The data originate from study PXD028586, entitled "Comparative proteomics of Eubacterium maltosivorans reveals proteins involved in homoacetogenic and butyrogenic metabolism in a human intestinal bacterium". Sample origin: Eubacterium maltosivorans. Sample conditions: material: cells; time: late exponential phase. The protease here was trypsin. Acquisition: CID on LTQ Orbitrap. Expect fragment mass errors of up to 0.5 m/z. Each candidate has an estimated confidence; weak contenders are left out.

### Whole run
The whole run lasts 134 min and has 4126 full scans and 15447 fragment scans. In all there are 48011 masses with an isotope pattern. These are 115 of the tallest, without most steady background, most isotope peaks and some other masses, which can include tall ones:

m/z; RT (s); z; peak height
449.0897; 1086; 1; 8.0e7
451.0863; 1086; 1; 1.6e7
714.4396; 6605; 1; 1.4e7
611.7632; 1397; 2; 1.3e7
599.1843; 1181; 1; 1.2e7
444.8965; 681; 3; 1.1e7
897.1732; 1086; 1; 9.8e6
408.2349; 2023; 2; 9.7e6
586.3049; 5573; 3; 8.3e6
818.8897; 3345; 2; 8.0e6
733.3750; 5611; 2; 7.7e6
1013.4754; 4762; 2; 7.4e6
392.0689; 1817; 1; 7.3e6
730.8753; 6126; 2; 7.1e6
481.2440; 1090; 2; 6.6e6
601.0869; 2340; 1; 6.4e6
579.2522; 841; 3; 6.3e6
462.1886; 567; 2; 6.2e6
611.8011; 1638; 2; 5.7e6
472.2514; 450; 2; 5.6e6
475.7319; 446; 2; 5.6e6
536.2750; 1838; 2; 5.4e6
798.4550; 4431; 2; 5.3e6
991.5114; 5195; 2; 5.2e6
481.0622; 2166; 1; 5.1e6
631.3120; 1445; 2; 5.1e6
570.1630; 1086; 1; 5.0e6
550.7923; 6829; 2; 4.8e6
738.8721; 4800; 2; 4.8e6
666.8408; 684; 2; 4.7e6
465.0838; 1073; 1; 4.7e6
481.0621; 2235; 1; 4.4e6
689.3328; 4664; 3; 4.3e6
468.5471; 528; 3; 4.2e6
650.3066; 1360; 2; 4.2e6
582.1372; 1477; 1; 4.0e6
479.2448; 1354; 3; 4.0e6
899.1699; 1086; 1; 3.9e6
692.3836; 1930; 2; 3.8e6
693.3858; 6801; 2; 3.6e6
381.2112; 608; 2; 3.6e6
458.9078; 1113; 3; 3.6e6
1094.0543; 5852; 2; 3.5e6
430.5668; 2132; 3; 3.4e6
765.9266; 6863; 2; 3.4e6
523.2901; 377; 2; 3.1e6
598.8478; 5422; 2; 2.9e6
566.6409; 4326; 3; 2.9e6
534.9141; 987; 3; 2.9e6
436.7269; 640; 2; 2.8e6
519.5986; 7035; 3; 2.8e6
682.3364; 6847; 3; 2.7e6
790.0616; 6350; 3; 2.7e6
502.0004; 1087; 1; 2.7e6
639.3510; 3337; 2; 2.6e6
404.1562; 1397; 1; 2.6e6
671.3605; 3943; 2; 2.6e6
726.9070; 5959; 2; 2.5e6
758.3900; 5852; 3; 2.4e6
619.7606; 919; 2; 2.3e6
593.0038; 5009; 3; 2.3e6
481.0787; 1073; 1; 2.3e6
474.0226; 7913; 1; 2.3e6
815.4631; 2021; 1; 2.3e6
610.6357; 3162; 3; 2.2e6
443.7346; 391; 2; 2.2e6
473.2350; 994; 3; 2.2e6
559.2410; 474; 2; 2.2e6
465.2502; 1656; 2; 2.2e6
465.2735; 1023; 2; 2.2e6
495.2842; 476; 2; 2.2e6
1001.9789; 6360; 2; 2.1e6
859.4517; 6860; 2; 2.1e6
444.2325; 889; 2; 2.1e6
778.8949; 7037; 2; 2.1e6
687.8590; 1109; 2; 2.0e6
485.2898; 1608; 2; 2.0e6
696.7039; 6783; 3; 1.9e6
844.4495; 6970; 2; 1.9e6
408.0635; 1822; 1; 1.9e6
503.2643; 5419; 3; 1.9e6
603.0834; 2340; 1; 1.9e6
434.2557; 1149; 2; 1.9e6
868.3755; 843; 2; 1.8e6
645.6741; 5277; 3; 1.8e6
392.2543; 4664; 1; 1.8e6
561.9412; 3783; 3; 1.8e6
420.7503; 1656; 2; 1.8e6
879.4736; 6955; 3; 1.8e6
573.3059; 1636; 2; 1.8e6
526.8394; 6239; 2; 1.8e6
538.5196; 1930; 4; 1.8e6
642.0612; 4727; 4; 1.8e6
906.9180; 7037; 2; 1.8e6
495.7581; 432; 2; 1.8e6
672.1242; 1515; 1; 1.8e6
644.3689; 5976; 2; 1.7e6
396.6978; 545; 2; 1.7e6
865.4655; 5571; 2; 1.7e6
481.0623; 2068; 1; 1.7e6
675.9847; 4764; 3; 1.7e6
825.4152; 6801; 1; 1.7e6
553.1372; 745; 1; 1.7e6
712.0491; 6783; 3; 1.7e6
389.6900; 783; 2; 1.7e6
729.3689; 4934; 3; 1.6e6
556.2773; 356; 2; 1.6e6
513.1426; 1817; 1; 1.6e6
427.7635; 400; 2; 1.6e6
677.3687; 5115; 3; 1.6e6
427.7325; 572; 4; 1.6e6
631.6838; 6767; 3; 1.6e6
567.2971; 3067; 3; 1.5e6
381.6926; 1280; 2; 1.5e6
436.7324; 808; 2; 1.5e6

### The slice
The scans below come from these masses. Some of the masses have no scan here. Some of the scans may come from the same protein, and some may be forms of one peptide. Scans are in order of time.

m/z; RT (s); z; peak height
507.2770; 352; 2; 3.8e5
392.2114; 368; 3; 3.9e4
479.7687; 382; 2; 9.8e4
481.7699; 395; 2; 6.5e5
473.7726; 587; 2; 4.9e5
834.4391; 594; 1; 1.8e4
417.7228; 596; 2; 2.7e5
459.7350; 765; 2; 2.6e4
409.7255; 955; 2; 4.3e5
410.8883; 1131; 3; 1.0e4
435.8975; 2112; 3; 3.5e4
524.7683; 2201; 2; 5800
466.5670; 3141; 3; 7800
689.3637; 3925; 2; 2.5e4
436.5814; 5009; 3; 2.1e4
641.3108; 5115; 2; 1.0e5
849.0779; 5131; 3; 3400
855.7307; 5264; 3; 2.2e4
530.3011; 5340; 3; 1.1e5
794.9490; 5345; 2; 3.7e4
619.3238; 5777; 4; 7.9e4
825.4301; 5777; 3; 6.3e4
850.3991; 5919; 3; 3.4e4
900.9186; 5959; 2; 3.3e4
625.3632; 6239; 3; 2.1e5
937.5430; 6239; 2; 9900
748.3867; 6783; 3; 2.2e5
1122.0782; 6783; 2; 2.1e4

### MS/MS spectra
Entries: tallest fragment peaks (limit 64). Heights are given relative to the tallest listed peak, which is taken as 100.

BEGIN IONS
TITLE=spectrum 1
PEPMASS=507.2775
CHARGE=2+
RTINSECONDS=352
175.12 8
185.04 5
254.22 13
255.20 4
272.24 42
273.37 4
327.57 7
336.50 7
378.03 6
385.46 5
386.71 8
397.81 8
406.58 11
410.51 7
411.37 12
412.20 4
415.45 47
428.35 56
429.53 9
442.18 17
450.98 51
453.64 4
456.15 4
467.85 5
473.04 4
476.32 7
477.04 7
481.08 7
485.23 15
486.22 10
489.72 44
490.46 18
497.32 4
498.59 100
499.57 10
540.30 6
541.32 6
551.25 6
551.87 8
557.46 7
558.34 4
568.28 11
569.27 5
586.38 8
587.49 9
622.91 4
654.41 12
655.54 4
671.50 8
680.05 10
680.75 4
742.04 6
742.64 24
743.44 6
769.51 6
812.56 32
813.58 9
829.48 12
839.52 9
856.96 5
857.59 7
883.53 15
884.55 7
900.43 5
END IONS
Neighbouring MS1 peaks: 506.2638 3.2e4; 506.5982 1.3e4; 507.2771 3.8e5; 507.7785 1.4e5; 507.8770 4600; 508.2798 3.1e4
Proposed sequence: IAGTNERPR
ID confidence: very strong
Peaks accounted for: y1+ at 175.12, y2-H2O+ at 254.22, y2+ at 272.24, y3-NH3+ or b8-H2O++ at 411.37, y7++ at 415.45, y3+ at 428.35, y3+ iso1 at 429.53, y8++ at 450.98, parent-H2O++ at 498.59, y4-NH3+ at 540.30, y4+ at 557.46, b6-H2O+ at 568.28, b6+ at 586.38, y5-NH3+ at 654.41, y5-NH3+ iso1 at 655.54, y5+ at 671.50, y7+ at 829.48, b8+ at 839.52, y8-NH3+ at 883.53, y8-NH3+ iso1 at 884.55, y8+ at 900.43

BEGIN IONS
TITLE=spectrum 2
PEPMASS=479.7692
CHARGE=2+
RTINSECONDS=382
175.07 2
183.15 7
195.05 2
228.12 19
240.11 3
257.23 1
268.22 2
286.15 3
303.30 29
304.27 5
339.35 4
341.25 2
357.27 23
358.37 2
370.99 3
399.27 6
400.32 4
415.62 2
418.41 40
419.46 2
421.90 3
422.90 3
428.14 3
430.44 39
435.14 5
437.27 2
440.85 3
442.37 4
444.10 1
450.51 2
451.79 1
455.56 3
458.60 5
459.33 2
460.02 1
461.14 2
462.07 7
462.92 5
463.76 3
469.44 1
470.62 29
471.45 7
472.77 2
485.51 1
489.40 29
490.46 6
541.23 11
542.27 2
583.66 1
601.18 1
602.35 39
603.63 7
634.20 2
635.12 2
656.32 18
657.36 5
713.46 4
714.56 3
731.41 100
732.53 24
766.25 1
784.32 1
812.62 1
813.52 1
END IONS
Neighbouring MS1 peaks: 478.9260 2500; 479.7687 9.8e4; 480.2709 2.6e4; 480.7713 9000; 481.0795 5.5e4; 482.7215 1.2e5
Proposed sequence: VKELADGAR
ID confidence: very strong
Peaks accounted for: b2+ or y2-H2O+ at 228.12, y3-NH3+ at 286.15, y3+ at 303.30, b3-H2O+ at 339.35, b3+ at 357.27, b3+ iso1 at 358.37, y4+ at 418.41, y4+ iso1 at 419.46, y8++ at 430.44, a4+ at 442.37, y5+ at 489.40, y5+ iso1 at 490.46, b5+ at 541.23, b5+ iso1 at 542.27, y6+ at 602.35, b6+ at 656.32, b6+ iso1 at 657.36, y7+ at 731.41, y7+ iso1 at 732.53

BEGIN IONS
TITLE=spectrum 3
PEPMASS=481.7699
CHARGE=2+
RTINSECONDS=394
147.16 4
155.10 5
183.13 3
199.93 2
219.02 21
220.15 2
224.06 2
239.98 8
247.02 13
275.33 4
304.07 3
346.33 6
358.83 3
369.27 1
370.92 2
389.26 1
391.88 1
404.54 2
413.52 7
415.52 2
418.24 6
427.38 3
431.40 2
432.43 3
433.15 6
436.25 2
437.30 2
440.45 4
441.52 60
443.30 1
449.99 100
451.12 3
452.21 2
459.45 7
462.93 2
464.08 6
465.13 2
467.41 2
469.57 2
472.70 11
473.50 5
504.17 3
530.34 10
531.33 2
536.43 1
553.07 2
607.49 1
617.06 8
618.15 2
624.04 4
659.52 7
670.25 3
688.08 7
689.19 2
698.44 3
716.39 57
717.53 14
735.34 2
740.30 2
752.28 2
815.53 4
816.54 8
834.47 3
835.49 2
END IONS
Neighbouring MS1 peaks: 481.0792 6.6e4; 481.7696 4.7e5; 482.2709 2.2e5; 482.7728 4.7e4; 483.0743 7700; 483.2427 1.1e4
Proposed sequence: M(+15.99)VGEAIAKK
ID confidence: very strong
Peaks accounted for: y1+ at 147.16, a2+ at 219.02, b2+ at 247.02, y2+ at 275.33, b3+ at 304.07, y3+ at 346.33, b4+ at 433.15, y4+ at 459.45, parent-H2O++ at 472.70, b5+ at 504.17, y5+ at 530.34, y5+ iso1 at 531.33, y6+ at 659.52, b7-H2O+ at 670.25, y7-H2O+ at 698.44, y7+ at 716.39, y7+ iso1 at 717.53, y8+ at 815.53, b8+ at 816.54

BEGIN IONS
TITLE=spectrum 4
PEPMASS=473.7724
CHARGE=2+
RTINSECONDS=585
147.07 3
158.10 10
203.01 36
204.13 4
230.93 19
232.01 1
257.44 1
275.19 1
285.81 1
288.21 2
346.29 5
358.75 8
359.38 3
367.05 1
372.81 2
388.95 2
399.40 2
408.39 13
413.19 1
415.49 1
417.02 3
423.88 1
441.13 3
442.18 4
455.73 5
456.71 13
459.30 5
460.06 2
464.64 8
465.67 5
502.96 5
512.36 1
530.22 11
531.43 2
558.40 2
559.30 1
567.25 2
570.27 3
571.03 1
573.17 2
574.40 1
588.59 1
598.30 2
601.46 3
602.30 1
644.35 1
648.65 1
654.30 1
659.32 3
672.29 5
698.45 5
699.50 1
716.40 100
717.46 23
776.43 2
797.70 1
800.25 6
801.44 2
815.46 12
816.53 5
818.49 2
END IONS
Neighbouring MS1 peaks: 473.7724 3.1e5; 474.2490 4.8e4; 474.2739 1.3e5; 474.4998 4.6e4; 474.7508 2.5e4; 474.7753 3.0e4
Against scan 3, this peptide measures about 16.00 Da lighter. Recurring here: that scan's y1+, y3+, y4+, y5+, y6+, y7+ and y8+. Shifted by that mass: scan 3's b2+ to 230.93, b4+ to 417.02, b8+ to 800.25.
Proposed sequence: MVGEAIAKK
ID confidence: very strong
Peaks accounted for: y1+ at 147.07, a2+ at 203.01, b2+ at 230.93, y3+ at 346.29, y7++ at 358.75, y8++ at 408.39, b4+ at 417.02, y4-NH3+ at 442.18, y4+ at 459.30, y5+ at 530.22, b6+ at 601.46, b6+ iso1 at 602.30, y6+ at 659.32, b7+ at 672.29, y7-H2O+ at 698.45, y7-H2O+ iso1 at 699.50, y7+ at 716.40, y7+ iso1 at 717.46, b8+ at 800.25, b8+ iso1 at 801.44, y8+ at 815.46, y8+ iso1 at 816.53

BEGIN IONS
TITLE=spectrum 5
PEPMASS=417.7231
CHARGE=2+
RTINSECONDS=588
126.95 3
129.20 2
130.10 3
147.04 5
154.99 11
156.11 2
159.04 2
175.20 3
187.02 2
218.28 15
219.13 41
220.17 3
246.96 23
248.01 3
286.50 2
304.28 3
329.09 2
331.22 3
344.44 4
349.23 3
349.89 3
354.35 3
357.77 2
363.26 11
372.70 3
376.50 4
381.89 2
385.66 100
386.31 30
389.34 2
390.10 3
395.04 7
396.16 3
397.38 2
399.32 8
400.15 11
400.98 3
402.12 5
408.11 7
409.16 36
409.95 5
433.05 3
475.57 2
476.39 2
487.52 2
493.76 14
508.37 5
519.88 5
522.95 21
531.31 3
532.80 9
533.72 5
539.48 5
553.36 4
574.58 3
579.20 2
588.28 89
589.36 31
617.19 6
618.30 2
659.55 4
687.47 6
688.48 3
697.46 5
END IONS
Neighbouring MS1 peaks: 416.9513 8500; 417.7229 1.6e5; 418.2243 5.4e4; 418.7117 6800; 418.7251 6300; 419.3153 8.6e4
Against scan 3, this peptide measures about 128.09 Da lighter. Recurring here: that scan's b2+, b4+ and y1+. Moved by the same mass: that scan's y3+ to 218.28 (y2+ here), y4+ to 331.22 (y3+ here), y6+ to 531.31 (y5+ here), y7+ to 588.28 (y6+ here), y8+ to 687.47 (y7+ here).
Proposed sequence: M(+15.99)VGEAIAK
ID confidence: very strong
Peaks accounted for: y1+ at 147.04, y2+ at 218.28, a2+ at 219.13, b2+ at 246.96, y3+ at 331.22, parent-H2O++ at 409.16, b4+ at 433.05, y5+ at 531.31, y6+ at 588.28, y6+ iso1 at 589.36, b6+ at 617.19, b6+ iso1 at 618.30, y7+ at 687.47

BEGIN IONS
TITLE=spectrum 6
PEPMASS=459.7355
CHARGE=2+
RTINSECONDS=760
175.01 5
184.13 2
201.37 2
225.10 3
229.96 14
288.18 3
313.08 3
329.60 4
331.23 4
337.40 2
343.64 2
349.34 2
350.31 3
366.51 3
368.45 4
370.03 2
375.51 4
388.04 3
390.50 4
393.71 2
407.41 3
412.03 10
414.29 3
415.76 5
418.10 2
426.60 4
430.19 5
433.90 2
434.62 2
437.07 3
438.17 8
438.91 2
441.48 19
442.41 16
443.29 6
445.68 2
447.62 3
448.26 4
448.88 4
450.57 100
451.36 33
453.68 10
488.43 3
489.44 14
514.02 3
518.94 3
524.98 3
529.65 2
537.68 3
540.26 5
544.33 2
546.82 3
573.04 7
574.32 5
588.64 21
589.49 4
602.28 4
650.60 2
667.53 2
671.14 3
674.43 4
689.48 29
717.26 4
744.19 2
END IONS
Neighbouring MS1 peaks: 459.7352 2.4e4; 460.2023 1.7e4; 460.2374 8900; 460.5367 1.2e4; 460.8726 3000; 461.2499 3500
Proposed sequence: NDTVNSLR
ID confidence: very strong
Peaks accounted for: b2+ at 229.96, y2+ at 288.18, b3+ at 331.23, b4+ at 430.19, parent-H2O++ at 450.57, y4+ at 489.44, b5+ at 544.33, y5+ at 588.64, y5+ iso1 at 589.49, y6+ at 689.48

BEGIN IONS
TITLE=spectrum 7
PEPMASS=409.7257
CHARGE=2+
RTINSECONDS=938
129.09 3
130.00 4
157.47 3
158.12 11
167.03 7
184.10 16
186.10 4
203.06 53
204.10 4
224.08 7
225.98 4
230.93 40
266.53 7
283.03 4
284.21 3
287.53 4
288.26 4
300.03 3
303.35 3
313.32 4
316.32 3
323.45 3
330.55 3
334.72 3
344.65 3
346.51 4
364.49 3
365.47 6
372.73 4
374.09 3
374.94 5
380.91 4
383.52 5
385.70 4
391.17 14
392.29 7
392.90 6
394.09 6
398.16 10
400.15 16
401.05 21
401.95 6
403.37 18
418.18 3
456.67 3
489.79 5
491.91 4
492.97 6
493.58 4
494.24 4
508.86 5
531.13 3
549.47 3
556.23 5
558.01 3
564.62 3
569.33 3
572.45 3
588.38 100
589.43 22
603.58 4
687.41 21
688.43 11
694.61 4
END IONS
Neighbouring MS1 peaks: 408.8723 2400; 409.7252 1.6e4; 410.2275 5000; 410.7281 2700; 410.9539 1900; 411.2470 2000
Against scan 5, the neutral mass is about 15.99 Da lighter. Shared peaks include scan 5's y6+ and y7+. Shifted by that mass: scan 5's b2+ to 230.93.
Proposed sequence: MVGEAIAK
ID confidence: moderate
Peaks accounted for: a2+ at 203.06, b2+ at 230.93, y6+ at 588.38, y6+ iso1 at 589.43, y7+ at 687.41, y7+ iso1 at 688.43

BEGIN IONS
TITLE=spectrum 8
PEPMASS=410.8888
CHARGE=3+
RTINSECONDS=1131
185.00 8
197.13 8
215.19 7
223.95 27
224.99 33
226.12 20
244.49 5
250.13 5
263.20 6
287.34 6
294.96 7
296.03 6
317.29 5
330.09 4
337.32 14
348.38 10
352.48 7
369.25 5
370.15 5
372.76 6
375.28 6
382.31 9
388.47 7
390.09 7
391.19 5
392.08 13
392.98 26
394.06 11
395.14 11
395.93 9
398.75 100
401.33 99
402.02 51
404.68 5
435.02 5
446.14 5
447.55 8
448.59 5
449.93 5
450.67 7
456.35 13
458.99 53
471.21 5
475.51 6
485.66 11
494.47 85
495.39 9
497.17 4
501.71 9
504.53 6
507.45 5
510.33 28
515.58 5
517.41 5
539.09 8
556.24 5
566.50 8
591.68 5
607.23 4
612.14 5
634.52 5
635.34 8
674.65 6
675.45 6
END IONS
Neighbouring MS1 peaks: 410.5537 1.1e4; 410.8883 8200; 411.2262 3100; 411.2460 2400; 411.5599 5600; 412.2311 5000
Proposed sequence: ELADGAREAGLK via the M+1 peak
ID confidence: very strong
Peaks accounted for: y3+ at 317.29, y6++ at 337.32, b7-H2O++ at 348.38, y8++ at 401.33, y9++ at 458.99, y10++ at 494.47, y5+ at 517.41

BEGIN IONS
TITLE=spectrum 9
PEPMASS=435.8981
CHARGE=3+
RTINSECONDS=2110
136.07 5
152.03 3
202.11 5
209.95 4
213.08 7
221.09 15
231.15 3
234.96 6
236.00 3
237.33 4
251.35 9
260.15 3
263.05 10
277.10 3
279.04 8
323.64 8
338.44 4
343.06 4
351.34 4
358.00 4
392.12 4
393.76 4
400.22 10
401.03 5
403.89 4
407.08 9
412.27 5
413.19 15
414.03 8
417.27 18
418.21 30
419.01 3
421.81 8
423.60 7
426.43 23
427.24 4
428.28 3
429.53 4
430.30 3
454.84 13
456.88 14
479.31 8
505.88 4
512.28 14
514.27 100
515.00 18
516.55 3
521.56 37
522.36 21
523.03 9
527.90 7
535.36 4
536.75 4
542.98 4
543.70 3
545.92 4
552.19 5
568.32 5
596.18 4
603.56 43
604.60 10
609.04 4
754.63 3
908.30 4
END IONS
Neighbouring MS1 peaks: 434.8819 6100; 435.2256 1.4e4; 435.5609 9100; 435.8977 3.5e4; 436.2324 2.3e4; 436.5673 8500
Proposed sequence: YGIEEVTNPKR
ID confidence: very weak
Peaks accounted for: b2+ at 221.09, y3+ at 400.22, y7-H2O++ at 413.19, y4+ at 514.27

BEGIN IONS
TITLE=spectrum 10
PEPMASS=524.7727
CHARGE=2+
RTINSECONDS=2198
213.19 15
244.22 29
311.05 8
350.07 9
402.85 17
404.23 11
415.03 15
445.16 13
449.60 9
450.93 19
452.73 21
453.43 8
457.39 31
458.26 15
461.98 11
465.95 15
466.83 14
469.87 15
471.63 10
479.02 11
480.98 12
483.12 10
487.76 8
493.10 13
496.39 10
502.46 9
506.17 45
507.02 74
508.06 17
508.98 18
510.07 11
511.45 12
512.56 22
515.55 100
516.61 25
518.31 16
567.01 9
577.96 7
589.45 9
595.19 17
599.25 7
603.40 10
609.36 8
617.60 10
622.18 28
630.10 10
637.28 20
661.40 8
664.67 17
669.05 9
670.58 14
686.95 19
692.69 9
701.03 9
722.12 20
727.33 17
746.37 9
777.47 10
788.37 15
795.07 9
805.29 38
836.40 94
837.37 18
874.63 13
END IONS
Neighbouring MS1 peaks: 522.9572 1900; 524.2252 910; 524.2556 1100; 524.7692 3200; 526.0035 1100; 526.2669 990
Proposed sequence: unidentified

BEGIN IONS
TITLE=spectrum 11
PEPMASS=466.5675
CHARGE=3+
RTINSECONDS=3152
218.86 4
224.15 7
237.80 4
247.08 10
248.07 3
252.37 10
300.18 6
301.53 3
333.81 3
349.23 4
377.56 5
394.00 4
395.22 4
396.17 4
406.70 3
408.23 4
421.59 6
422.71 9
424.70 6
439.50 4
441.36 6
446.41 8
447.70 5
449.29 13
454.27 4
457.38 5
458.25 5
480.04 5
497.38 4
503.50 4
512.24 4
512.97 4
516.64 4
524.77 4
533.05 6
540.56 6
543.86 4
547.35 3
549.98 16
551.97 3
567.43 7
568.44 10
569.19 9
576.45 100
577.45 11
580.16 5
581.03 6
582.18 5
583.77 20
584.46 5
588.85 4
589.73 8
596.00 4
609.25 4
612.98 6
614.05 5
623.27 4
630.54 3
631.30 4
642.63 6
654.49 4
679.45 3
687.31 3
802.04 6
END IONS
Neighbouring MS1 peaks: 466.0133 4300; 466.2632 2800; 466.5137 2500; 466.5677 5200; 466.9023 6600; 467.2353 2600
Proposed sequence: FVEMPKYPGSSR
ID confidence: strong
Peaks accounted for: b2+ at 247.08, y5++ at 252.37, y3+ at 349.23, b10++ at 569.19, y10++ at 576.45

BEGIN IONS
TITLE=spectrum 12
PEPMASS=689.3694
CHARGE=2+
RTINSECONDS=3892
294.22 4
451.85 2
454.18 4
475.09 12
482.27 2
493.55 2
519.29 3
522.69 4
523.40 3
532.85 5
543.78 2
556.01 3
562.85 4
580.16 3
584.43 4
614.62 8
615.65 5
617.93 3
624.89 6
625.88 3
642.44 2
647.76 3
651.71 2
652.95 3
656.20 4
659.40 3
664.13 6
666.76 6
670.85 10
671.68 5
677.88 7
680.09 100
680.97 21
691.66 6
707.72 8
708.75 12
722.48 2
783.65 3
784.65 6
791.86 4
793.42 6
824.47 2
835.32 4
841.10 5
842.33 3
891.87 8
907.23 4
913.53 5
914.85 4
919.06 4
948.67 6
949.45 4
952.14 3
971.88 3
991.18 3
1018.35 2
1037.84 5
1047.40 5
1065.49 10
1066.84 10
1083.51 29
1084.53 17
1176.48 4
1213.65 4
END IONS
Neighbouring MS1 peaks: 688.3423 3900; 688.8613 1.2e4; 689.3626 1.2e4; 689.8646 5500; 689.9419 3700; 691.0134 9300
Proposed sequence: ELADGAREAGLKF via the M+1 peak
ID confidence: strong
Peaks accounted for: y2+ at 294.22, y9++ at 475.09, parent-H2O++ at 680.09, b8-H2O+ at 824.47, b9+ at 913.53, y9+ at 948.67, b11-H2O+ at 1065.49, b11+ at 1083.51, b11+ iso1 at 1084.53

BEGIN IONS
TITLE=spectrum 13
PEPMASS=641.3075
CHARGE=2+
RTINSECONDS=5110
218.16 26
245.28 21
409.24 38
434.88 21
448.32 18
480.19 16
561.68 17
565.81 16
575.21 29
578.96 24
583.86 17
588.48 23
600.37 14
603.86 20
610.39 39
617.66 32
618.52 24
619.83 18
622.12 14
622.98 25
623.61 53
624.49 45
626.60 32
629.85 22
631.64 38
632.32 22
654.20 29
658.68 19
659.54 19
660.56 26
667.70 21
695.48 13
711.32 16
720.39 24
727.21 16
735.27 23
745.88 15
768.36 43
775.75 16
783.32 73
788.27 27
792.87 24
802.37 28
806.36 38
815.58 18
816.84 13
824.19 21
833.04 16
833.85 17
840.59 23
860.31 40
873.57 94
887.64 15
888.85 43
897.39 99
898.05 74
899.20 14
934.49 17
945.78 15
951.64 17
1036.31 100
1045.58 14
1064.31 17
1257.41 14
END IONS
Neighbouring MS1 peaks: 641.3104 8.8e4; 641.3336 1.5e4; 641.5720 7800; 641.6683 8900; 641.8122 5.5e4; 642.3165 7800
Proposed sequence: NMYAQIIDDAK
ID confidence: very strong
Peaks accounted for: y2+ or a2+ at 218.16, b3+ at 409.24, y4+ at 448.32, b4+ at 480.19, parent-H2O++ at 632.32, y7+ at 802.37, y8+ at 873.57, y9+ at 1036.31, b9+ at 1064.31

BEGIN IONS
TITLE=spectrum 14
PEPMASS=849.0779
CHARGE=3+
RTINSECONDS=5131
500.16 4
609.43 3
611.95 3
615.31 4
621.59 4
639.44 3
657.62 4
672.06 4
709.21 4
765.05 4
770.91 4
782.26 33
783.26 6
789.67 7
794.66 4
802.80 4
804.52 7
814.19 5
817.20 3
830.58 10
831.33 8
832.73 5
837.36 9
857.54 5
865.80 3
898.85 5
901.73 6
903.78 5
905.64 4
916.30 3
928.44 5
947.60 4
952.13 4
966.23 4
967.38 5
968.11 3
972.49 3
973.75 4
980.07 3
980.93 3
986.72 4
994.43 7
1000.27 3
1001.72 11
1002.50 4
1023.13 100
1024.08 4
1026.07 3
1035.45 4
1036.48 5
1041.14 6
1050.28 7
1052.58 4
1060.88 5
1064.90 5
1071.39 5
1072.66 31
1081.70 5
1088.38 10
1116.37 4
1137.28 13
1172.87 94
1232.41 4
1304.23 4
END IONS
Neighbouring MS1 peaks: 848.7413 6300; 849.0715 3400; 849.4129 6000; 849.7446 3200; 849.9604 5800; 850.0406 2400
Proposed sequence: no peptide assigned

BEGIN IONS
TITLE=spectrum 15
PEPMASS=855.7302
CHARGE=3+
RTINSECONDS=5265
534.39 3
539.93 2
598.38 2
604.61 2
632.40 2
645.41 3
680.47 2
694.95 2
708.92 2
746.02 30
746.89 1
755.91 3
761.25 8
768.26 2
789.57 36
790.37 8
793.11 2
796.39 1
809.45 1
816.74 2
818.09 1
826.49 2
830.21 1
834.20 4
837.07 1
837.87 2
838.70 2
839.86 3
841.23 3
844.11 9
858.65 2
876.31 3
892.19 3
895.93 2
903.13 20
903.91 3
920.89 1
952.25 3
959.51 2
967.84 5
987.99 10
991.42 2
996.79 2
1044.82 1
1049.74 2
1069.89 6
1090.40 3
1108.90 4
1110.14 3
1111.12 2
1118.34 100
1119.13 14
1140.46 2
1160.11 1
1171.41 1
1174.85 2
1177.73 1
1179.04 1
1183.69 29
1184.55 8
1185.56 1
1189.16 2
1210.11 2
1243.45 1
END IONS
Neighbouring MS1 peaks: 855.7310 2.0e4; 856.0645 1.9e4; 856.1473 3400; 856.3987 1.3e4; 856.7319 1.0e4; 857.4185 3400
Proposed sequence: AQMPFGEPTAM(+15.99)PGDKDFQPLSER
ID confidence: very strong
Peaks accounted for: y12++ at 694.95, y20+++ at 746.02, b7+ at 761.25, y21+++ at 789.57, b8-NH3+ at 841.23, y7+ at 876.31, y16++ at 903.13, y20++ at 1118.34, y21++ at 1183.69

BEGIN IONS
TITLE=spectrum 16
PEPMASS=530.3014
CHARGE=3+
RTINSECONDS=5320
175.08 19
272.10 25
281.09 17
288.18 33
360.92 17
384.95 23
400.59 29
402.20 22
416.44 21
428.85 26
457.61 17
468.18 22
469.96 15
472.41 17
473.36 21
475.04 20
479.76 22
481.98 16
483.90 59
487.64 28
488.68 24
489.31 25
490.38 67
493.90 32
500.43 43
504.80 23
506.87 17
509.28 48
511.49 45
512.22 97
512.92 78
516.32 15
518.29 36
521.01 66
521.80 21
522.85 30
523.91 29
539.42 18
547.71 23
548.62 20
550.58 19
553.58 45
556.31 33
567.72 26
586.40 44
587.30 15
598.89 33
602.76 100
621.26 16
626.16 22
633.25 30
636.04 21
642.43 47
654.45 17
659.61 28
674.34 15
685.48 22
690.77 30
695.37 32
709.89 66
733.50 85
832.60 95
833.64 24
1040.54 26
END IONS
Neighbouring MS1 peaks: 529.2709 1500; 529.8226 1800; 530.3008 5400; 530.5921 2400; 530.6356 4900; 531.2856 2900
Proposed sequence: GITLVSASTLDKDLR
ID confidence: very strong
Peaks accounted for: y1+ at 175.08, b3+ at 272.10, y2+ at 288.18, b10++ at 472.41, y14+++ at 511.49, b11-H2O++ at 521.01, y10++ at 553.58, y11++ at 602.76, b7+ at 642.43, y12++ at 659.61, y13++ at 709.89, b11-H2O+ at 1040.54

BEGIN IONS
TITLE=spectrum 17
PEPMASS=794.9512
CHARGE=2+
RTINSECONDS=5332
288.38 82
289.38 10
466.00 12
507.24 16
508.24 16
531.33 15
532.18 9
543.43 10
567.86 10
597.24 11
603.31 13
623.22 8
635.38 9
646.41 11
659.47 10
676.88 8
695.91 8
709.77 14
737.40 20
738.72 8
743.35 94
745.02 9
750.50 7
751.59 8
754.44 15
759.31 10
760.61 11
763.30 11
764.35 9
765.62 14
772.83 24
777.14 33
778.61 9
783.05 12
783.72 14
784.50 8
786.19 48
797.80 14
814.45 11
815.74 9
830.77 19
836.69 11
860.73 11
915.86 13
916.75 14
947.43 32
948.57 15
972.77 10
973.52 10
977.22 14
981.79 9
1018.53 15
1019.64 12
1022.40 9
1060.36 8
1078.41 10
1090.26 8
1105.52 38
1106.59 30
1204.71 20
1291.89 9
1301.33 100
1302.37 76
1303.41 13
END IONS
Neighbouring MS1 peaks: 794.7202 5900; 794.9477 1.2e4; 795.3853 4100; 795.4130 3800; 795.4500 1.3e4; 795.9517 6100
Proposed sequence: GITLVSASTLDKDLR
ID confidence: very strong
Peaks accounted for: y2+ at 288.38, y4+ at 531.33, a6+ at 543.43, y5+ at 646.41, y12++ at 659.47, y6+ at 759.31, parent-H2O++ at 786.19, y8+ at 947.43, y8+ iso1 at 948.57, y9+ at 1018.53, y9+ iso1 at 1019.64, y10+ at 1105.52, y10+ iso1 at 1106.59, y11+ at 1204.71

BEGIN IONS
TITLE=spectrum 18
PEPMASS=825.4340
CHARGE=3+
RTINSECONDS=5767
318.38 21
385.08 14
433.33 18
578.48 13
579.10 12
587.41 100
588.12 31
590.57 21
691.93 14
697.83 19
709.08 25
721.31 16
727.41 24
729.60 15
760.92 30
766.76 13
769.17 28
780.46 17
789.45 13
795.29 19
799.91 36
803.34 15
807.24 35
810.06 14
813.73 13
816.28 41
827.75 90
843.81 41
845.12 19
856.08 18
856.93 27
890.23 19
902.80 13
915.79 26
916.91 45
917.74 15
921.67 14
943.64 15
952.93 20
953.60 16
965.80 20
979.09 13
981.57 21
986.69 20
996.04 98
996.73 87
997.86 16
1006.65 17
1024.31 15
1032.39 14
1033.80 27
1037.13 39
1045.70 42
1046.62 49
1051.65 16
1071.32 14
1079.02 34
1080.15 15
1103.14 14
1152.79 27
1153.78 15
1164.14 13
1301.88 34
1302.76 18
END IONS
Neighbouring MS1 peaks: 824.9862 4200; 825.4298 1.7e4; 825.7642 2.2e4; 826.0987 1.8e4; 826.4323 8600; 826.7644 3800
Relative to scan 16, this peptide measures about 885.40 Da heavier. Moved by the same mass, divided by the ion's charge: that scan's y10++ to 996.04 (y19++ here), y11++ to 1045.70 (y20++ here), y13++ to 1152.79 (y22++ here).
Proposed sequence: GITLVSASTLDKDLRDQVEN(+0.98)GGGK
ID confidence: strong
Peaks accounted for: y4+ at 318.38, b4+ at 385.08, y5+ at 433.33, y11++ at 587.41, y13++ at 709.08, y14++ at 766.76, y8+ at 789.45, b16++ at 843.81, y17++ at 916.91, b10+ at 943.64, y18++ at 952.93, y19++ at 996.04, y20++ at 1045.70, b20++ at 1079.02, y22++ at 1152.79, b13+ at 1301.88, b13+ iso1 at 1302.76

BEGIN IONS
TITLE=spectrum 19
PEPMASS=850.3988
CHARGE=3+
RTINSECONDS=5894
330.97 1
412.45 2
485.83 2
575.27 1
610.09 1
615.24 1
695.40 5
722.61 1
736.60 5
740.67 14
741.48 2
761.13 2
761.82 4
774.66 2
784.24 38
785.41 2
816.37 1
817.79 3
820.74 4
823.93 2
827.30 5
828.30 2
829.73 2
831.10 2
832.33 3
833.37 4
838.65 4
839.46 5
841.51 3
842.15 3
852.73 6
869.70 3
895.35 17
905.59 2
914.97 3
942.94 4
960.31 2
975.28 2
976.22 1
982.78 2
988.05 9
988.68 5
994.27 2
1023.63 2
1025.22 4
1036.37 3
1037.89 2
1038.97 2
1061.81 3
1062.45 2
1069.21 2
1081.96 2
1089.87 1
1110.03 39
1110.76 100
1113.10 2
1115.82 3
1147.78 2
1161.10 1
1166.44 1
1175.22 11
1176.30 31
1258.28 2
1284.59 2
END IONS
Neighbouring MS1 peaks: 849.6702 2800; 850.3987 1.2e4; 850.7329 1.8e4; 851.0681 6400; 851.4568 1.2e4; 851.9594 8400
Against scan 15, the neutral mass is about 15.99 Da lighter. Shifted by that mass, divided by the ion's charge: that scan's y16++ to 895.35, y20++ to 1110.03, y20+++ to 740.67, y21++ to 1175.22, y21+++ to 784.24.
Proposed sequence: AQMPFGEPTAMPGDKDFQPLSER
ID confidence: strong
Peaks accounted for: y20+++ at 740.67, y21+++ at 784.24, y16++ at 895.35, y18++ at 988.05, y20++ at 1110.03, y21++ at 1175.22

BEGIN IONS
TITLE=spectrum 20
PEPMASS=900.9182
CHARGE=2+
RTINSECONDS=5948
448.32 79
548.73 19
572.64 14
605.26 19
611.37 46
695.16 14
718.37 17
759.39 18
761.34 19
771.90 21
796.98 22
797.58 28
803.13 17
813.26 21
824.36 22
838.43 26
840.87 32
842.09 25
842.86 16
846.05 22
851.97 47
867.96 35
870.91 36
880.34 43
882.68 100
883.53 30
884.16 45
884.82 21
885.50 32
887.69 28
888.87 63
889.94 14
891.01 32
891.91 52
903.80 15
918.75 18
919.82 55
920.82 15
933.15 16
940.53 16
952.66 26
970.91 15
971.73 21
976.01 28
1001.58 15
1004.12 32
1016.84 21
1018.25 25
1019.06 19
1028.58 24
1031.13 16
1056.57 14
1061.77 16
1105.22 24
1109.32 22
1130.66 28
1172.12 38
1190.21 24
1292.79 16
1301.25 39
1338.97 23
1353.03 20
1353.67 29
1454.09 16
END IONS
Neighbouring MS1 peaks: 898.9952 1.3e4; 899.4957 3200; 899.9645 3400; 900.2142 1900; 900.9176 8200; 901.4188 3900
Proposed sequence: VAEAEEDFIDAYTTAR
ID confidence: strong
Peaks accounted for: y4+ at 448.32, y5+ at 611.37, parent-H2O++ at 891.91, b9+ at 1004.12, b11+ at 1190.21, y11+ at 1301.25

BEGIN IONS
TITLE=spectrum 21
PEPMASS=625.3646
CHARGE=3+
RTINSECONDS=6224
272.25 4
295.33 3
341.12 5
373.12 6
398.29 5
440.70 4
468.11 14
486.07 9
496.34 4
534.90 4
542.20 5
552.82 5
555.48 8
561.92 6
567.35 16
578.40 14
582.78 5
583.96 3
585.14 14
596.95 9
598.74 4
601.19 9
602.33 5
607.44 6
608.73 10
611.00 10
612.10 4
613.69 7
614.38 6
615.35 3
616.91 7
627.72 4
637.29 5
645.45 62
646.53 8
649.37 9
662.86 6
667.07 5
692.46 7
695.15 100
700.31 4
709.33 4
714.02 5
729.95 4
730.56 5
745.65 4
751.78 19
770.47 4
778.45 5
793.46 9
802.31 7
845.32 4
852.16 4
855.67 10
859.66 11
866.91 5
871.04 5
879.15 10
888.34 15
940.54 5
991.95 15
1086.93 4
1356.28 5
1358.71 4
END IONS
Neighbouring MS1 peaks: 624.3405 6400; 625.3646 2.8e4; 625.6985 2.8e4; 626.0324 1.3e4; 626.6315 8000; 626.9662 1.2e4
Proposed sequence: VGDTLVGQIGEIHPLVVK
ID confidence: very strong
Peaks accounted for: b3+ at 272.25, b4+ at 373.12, y8++ or b5-H2O+ at 468.11, b5+ at 486.07, y9++ at 496.34, y10++ at 552.82, y5+ at 555.48, b6-H2O+ at 567.35, b6+ at 585.14, y11++ at 616.91, y12++ at 645.45, y6+ at 692.46, y13++ at 695.15, y14++ at 751.78, b8+ at 770.47, y15-NH3++ or y15-H2O++ at 793.46, b17-H2O++ at 855.67, y16++ at 859.66, y17-H2O++ at 879.15, y17++ at 888.34, b10+ at 940.54

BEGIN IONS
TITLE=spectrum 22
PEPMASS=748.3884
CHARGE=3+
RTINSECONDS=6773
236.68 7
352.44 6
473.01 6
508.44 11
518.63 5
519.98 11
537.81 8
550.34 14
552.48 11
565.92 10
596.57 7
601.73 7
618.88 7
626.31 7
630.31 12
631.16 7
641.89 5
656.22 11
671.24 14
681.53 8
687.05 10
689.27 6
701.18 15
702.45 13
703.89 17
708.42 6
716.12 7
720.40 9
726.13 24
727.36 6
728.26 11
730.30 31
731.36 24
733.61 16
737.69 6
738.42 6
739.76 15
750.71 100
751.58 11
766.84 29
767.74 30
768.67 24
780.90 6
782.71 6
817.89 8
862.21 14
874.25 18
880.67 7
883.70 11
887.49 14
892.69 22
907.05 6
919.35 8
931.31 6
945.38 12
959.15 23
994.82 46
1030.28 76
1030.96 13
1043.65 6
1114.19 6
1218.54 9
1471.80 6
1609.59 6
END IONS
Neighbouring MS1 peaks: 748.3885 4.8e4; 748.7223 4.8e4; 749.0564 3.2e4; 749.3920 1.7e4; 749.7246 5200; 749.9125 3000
Proposed sequence: ALAAGIEDVVFDRGGYIYTGR
ID confidence: strong
Peaks accounted for: b7+ at 626.31, y19+++ at 687.05, y12++ at 702.45, b16++ at 817.89, y15++ or b17++ at 874.25, y17++ at 959.15, y18++ at 994.82, y19++ at 1030.28, b15+ at 1471.80

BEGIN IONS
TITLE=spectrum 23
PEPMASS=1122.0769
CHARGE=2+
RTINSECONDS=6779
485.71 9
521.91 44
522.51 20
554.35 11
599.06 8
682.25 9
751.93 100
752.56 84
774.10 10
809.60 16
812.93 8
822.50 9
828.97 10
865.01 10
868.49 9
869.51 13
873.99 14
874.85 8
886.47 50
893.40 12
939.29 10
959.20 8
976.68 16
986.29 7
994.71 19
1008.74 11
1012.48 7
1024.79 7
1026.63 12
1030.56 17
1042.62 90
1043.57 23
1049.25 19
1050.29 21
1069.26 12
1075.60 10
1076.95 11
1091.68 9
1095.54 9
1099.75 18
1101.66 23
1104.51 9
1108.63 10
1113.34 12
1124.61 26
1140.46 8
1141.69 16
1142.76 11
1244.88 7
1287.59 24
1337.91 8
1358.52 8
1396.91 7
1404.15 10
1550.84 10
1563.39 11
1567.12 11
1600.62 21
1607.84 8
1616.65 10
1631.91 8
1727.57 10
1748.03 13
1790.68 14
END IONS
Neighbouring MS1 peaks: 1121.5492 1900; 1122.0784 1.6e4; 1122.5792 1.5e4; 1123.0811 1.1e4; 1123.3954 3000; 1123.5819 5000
Proposed sequence: ALAAGIEDVVFDRGGYIYTGR
ID confidence: very strong
Peaks accounted for: y13++ at 751.93, b9-H2O+ at 822.50, y8-H2O+ at 868.49, y8-NH3+ at 869.51, y15++ at 873.99, y8+ at 886.47, y17++ at 959.20, y18++ at 994.71, y9-H2O+ at 1024.79, y9+ at 1042.62, y9+ iso1 at 1043.57, parent-H2O++ at 1113.34, y10-NH3+ at 1140.46, y11-NH3+ at 1287.59, b14-H2O+ at 1396.91, b17+ at 1748.03

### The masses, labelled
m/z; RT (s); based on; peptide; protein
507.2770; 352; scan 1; IAGTNERPR; rplR
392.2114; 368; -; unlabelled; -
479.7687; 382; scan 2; VKELADGAR; rplR
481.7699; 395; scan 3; M(+15.99)VGEAIAKK; rplR
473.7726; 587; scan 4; MVGEAIAKK; rplR
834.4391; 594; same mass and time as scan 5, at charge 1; M(+15.99)VGEAIAK; rplR
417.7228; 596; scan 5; M(+15.99)VGEAIAK; rplR
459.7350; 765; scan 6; NDTVNSLR; Alpha-1,4 glucan phosphorylase (A0A4P9C7E7)
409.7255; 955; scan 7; MVGEAIAK (uncertain); rplR, if the peptide is right
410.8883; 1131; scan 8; ELADGAREAGLK via the M+1 peak; rplR
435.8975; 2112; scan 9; YGIEEVTNPKR (only a guess); DUF1667 domain-containing protein (A0A4V1GLW9), if the peptide is right
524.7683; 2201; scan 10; unlabelled; -
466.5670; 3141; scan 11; FVEMPKYPGSSR; pheT
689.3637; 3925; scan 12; ELADGAREAGLKF via the M+1 peak; rplR
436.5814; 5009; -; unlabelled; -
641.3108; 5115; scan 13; NMYAQIIDDAK; rplR
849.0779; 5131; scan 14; unlabelled; -
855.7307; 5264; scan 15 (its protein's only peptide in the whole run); AQMPFGEPTAM(+15.99)PGDKDFQPLSER; Nitroreductase (A0A4P9CBU8) (rests on one peptide)
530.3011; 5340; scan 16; GITLVSASTLDKDLR; rplR
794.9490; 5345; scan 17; GITLVSASTLDKDLR; rplR
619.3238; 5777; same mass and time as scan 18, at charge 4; GITLVSASTLDKDLRDQVEN(+0.98)GGGK; rplR
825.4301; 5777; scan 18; GITLVSASTLDKDLRDQVEN(+0.98)GGGK; rplR
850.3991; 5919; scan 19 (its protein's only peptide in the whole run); AQMPFGEPTAMPGDKDFQPLSER; Nitroreductase (A0A4P9CBU8) (rests on one peptide)
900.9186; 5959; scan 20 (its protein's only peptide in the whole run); VAEAEEDFIDAYTTAR; accC (rests on one peptide)
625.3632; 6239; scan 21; VGDTLVGQIGEIHPLVVK; pheT
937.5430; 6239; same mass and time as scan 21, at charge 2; VGDTLVGQIGEIHPLVVK; pheT
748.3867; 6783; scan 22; ALAAGIEDVVFDRGGYIYTGR; rplR
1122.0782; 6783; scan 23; ALAAGIEDVVFDRGGYIYTGR; rplR

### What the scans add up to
- Scans 1, 2, 3, 4, 5, 8, 12, 13, 16, 17, 18, 22 and 23: 10 peptides of Large ribosomal subunit protein uL18 (rplR, A0A4P9C8C1). These scans cover residues 22-30, 39-73 and 78-122 of its 122 residues. Scan 7 may belong here too.
- Scans 11 and 21: 2 peptides of Phenylalanine--tRNA ligase beta subunit (pheT, A0A4P9C4R1). These scans cover residues 651-668 and 696-707 of its 794 residues.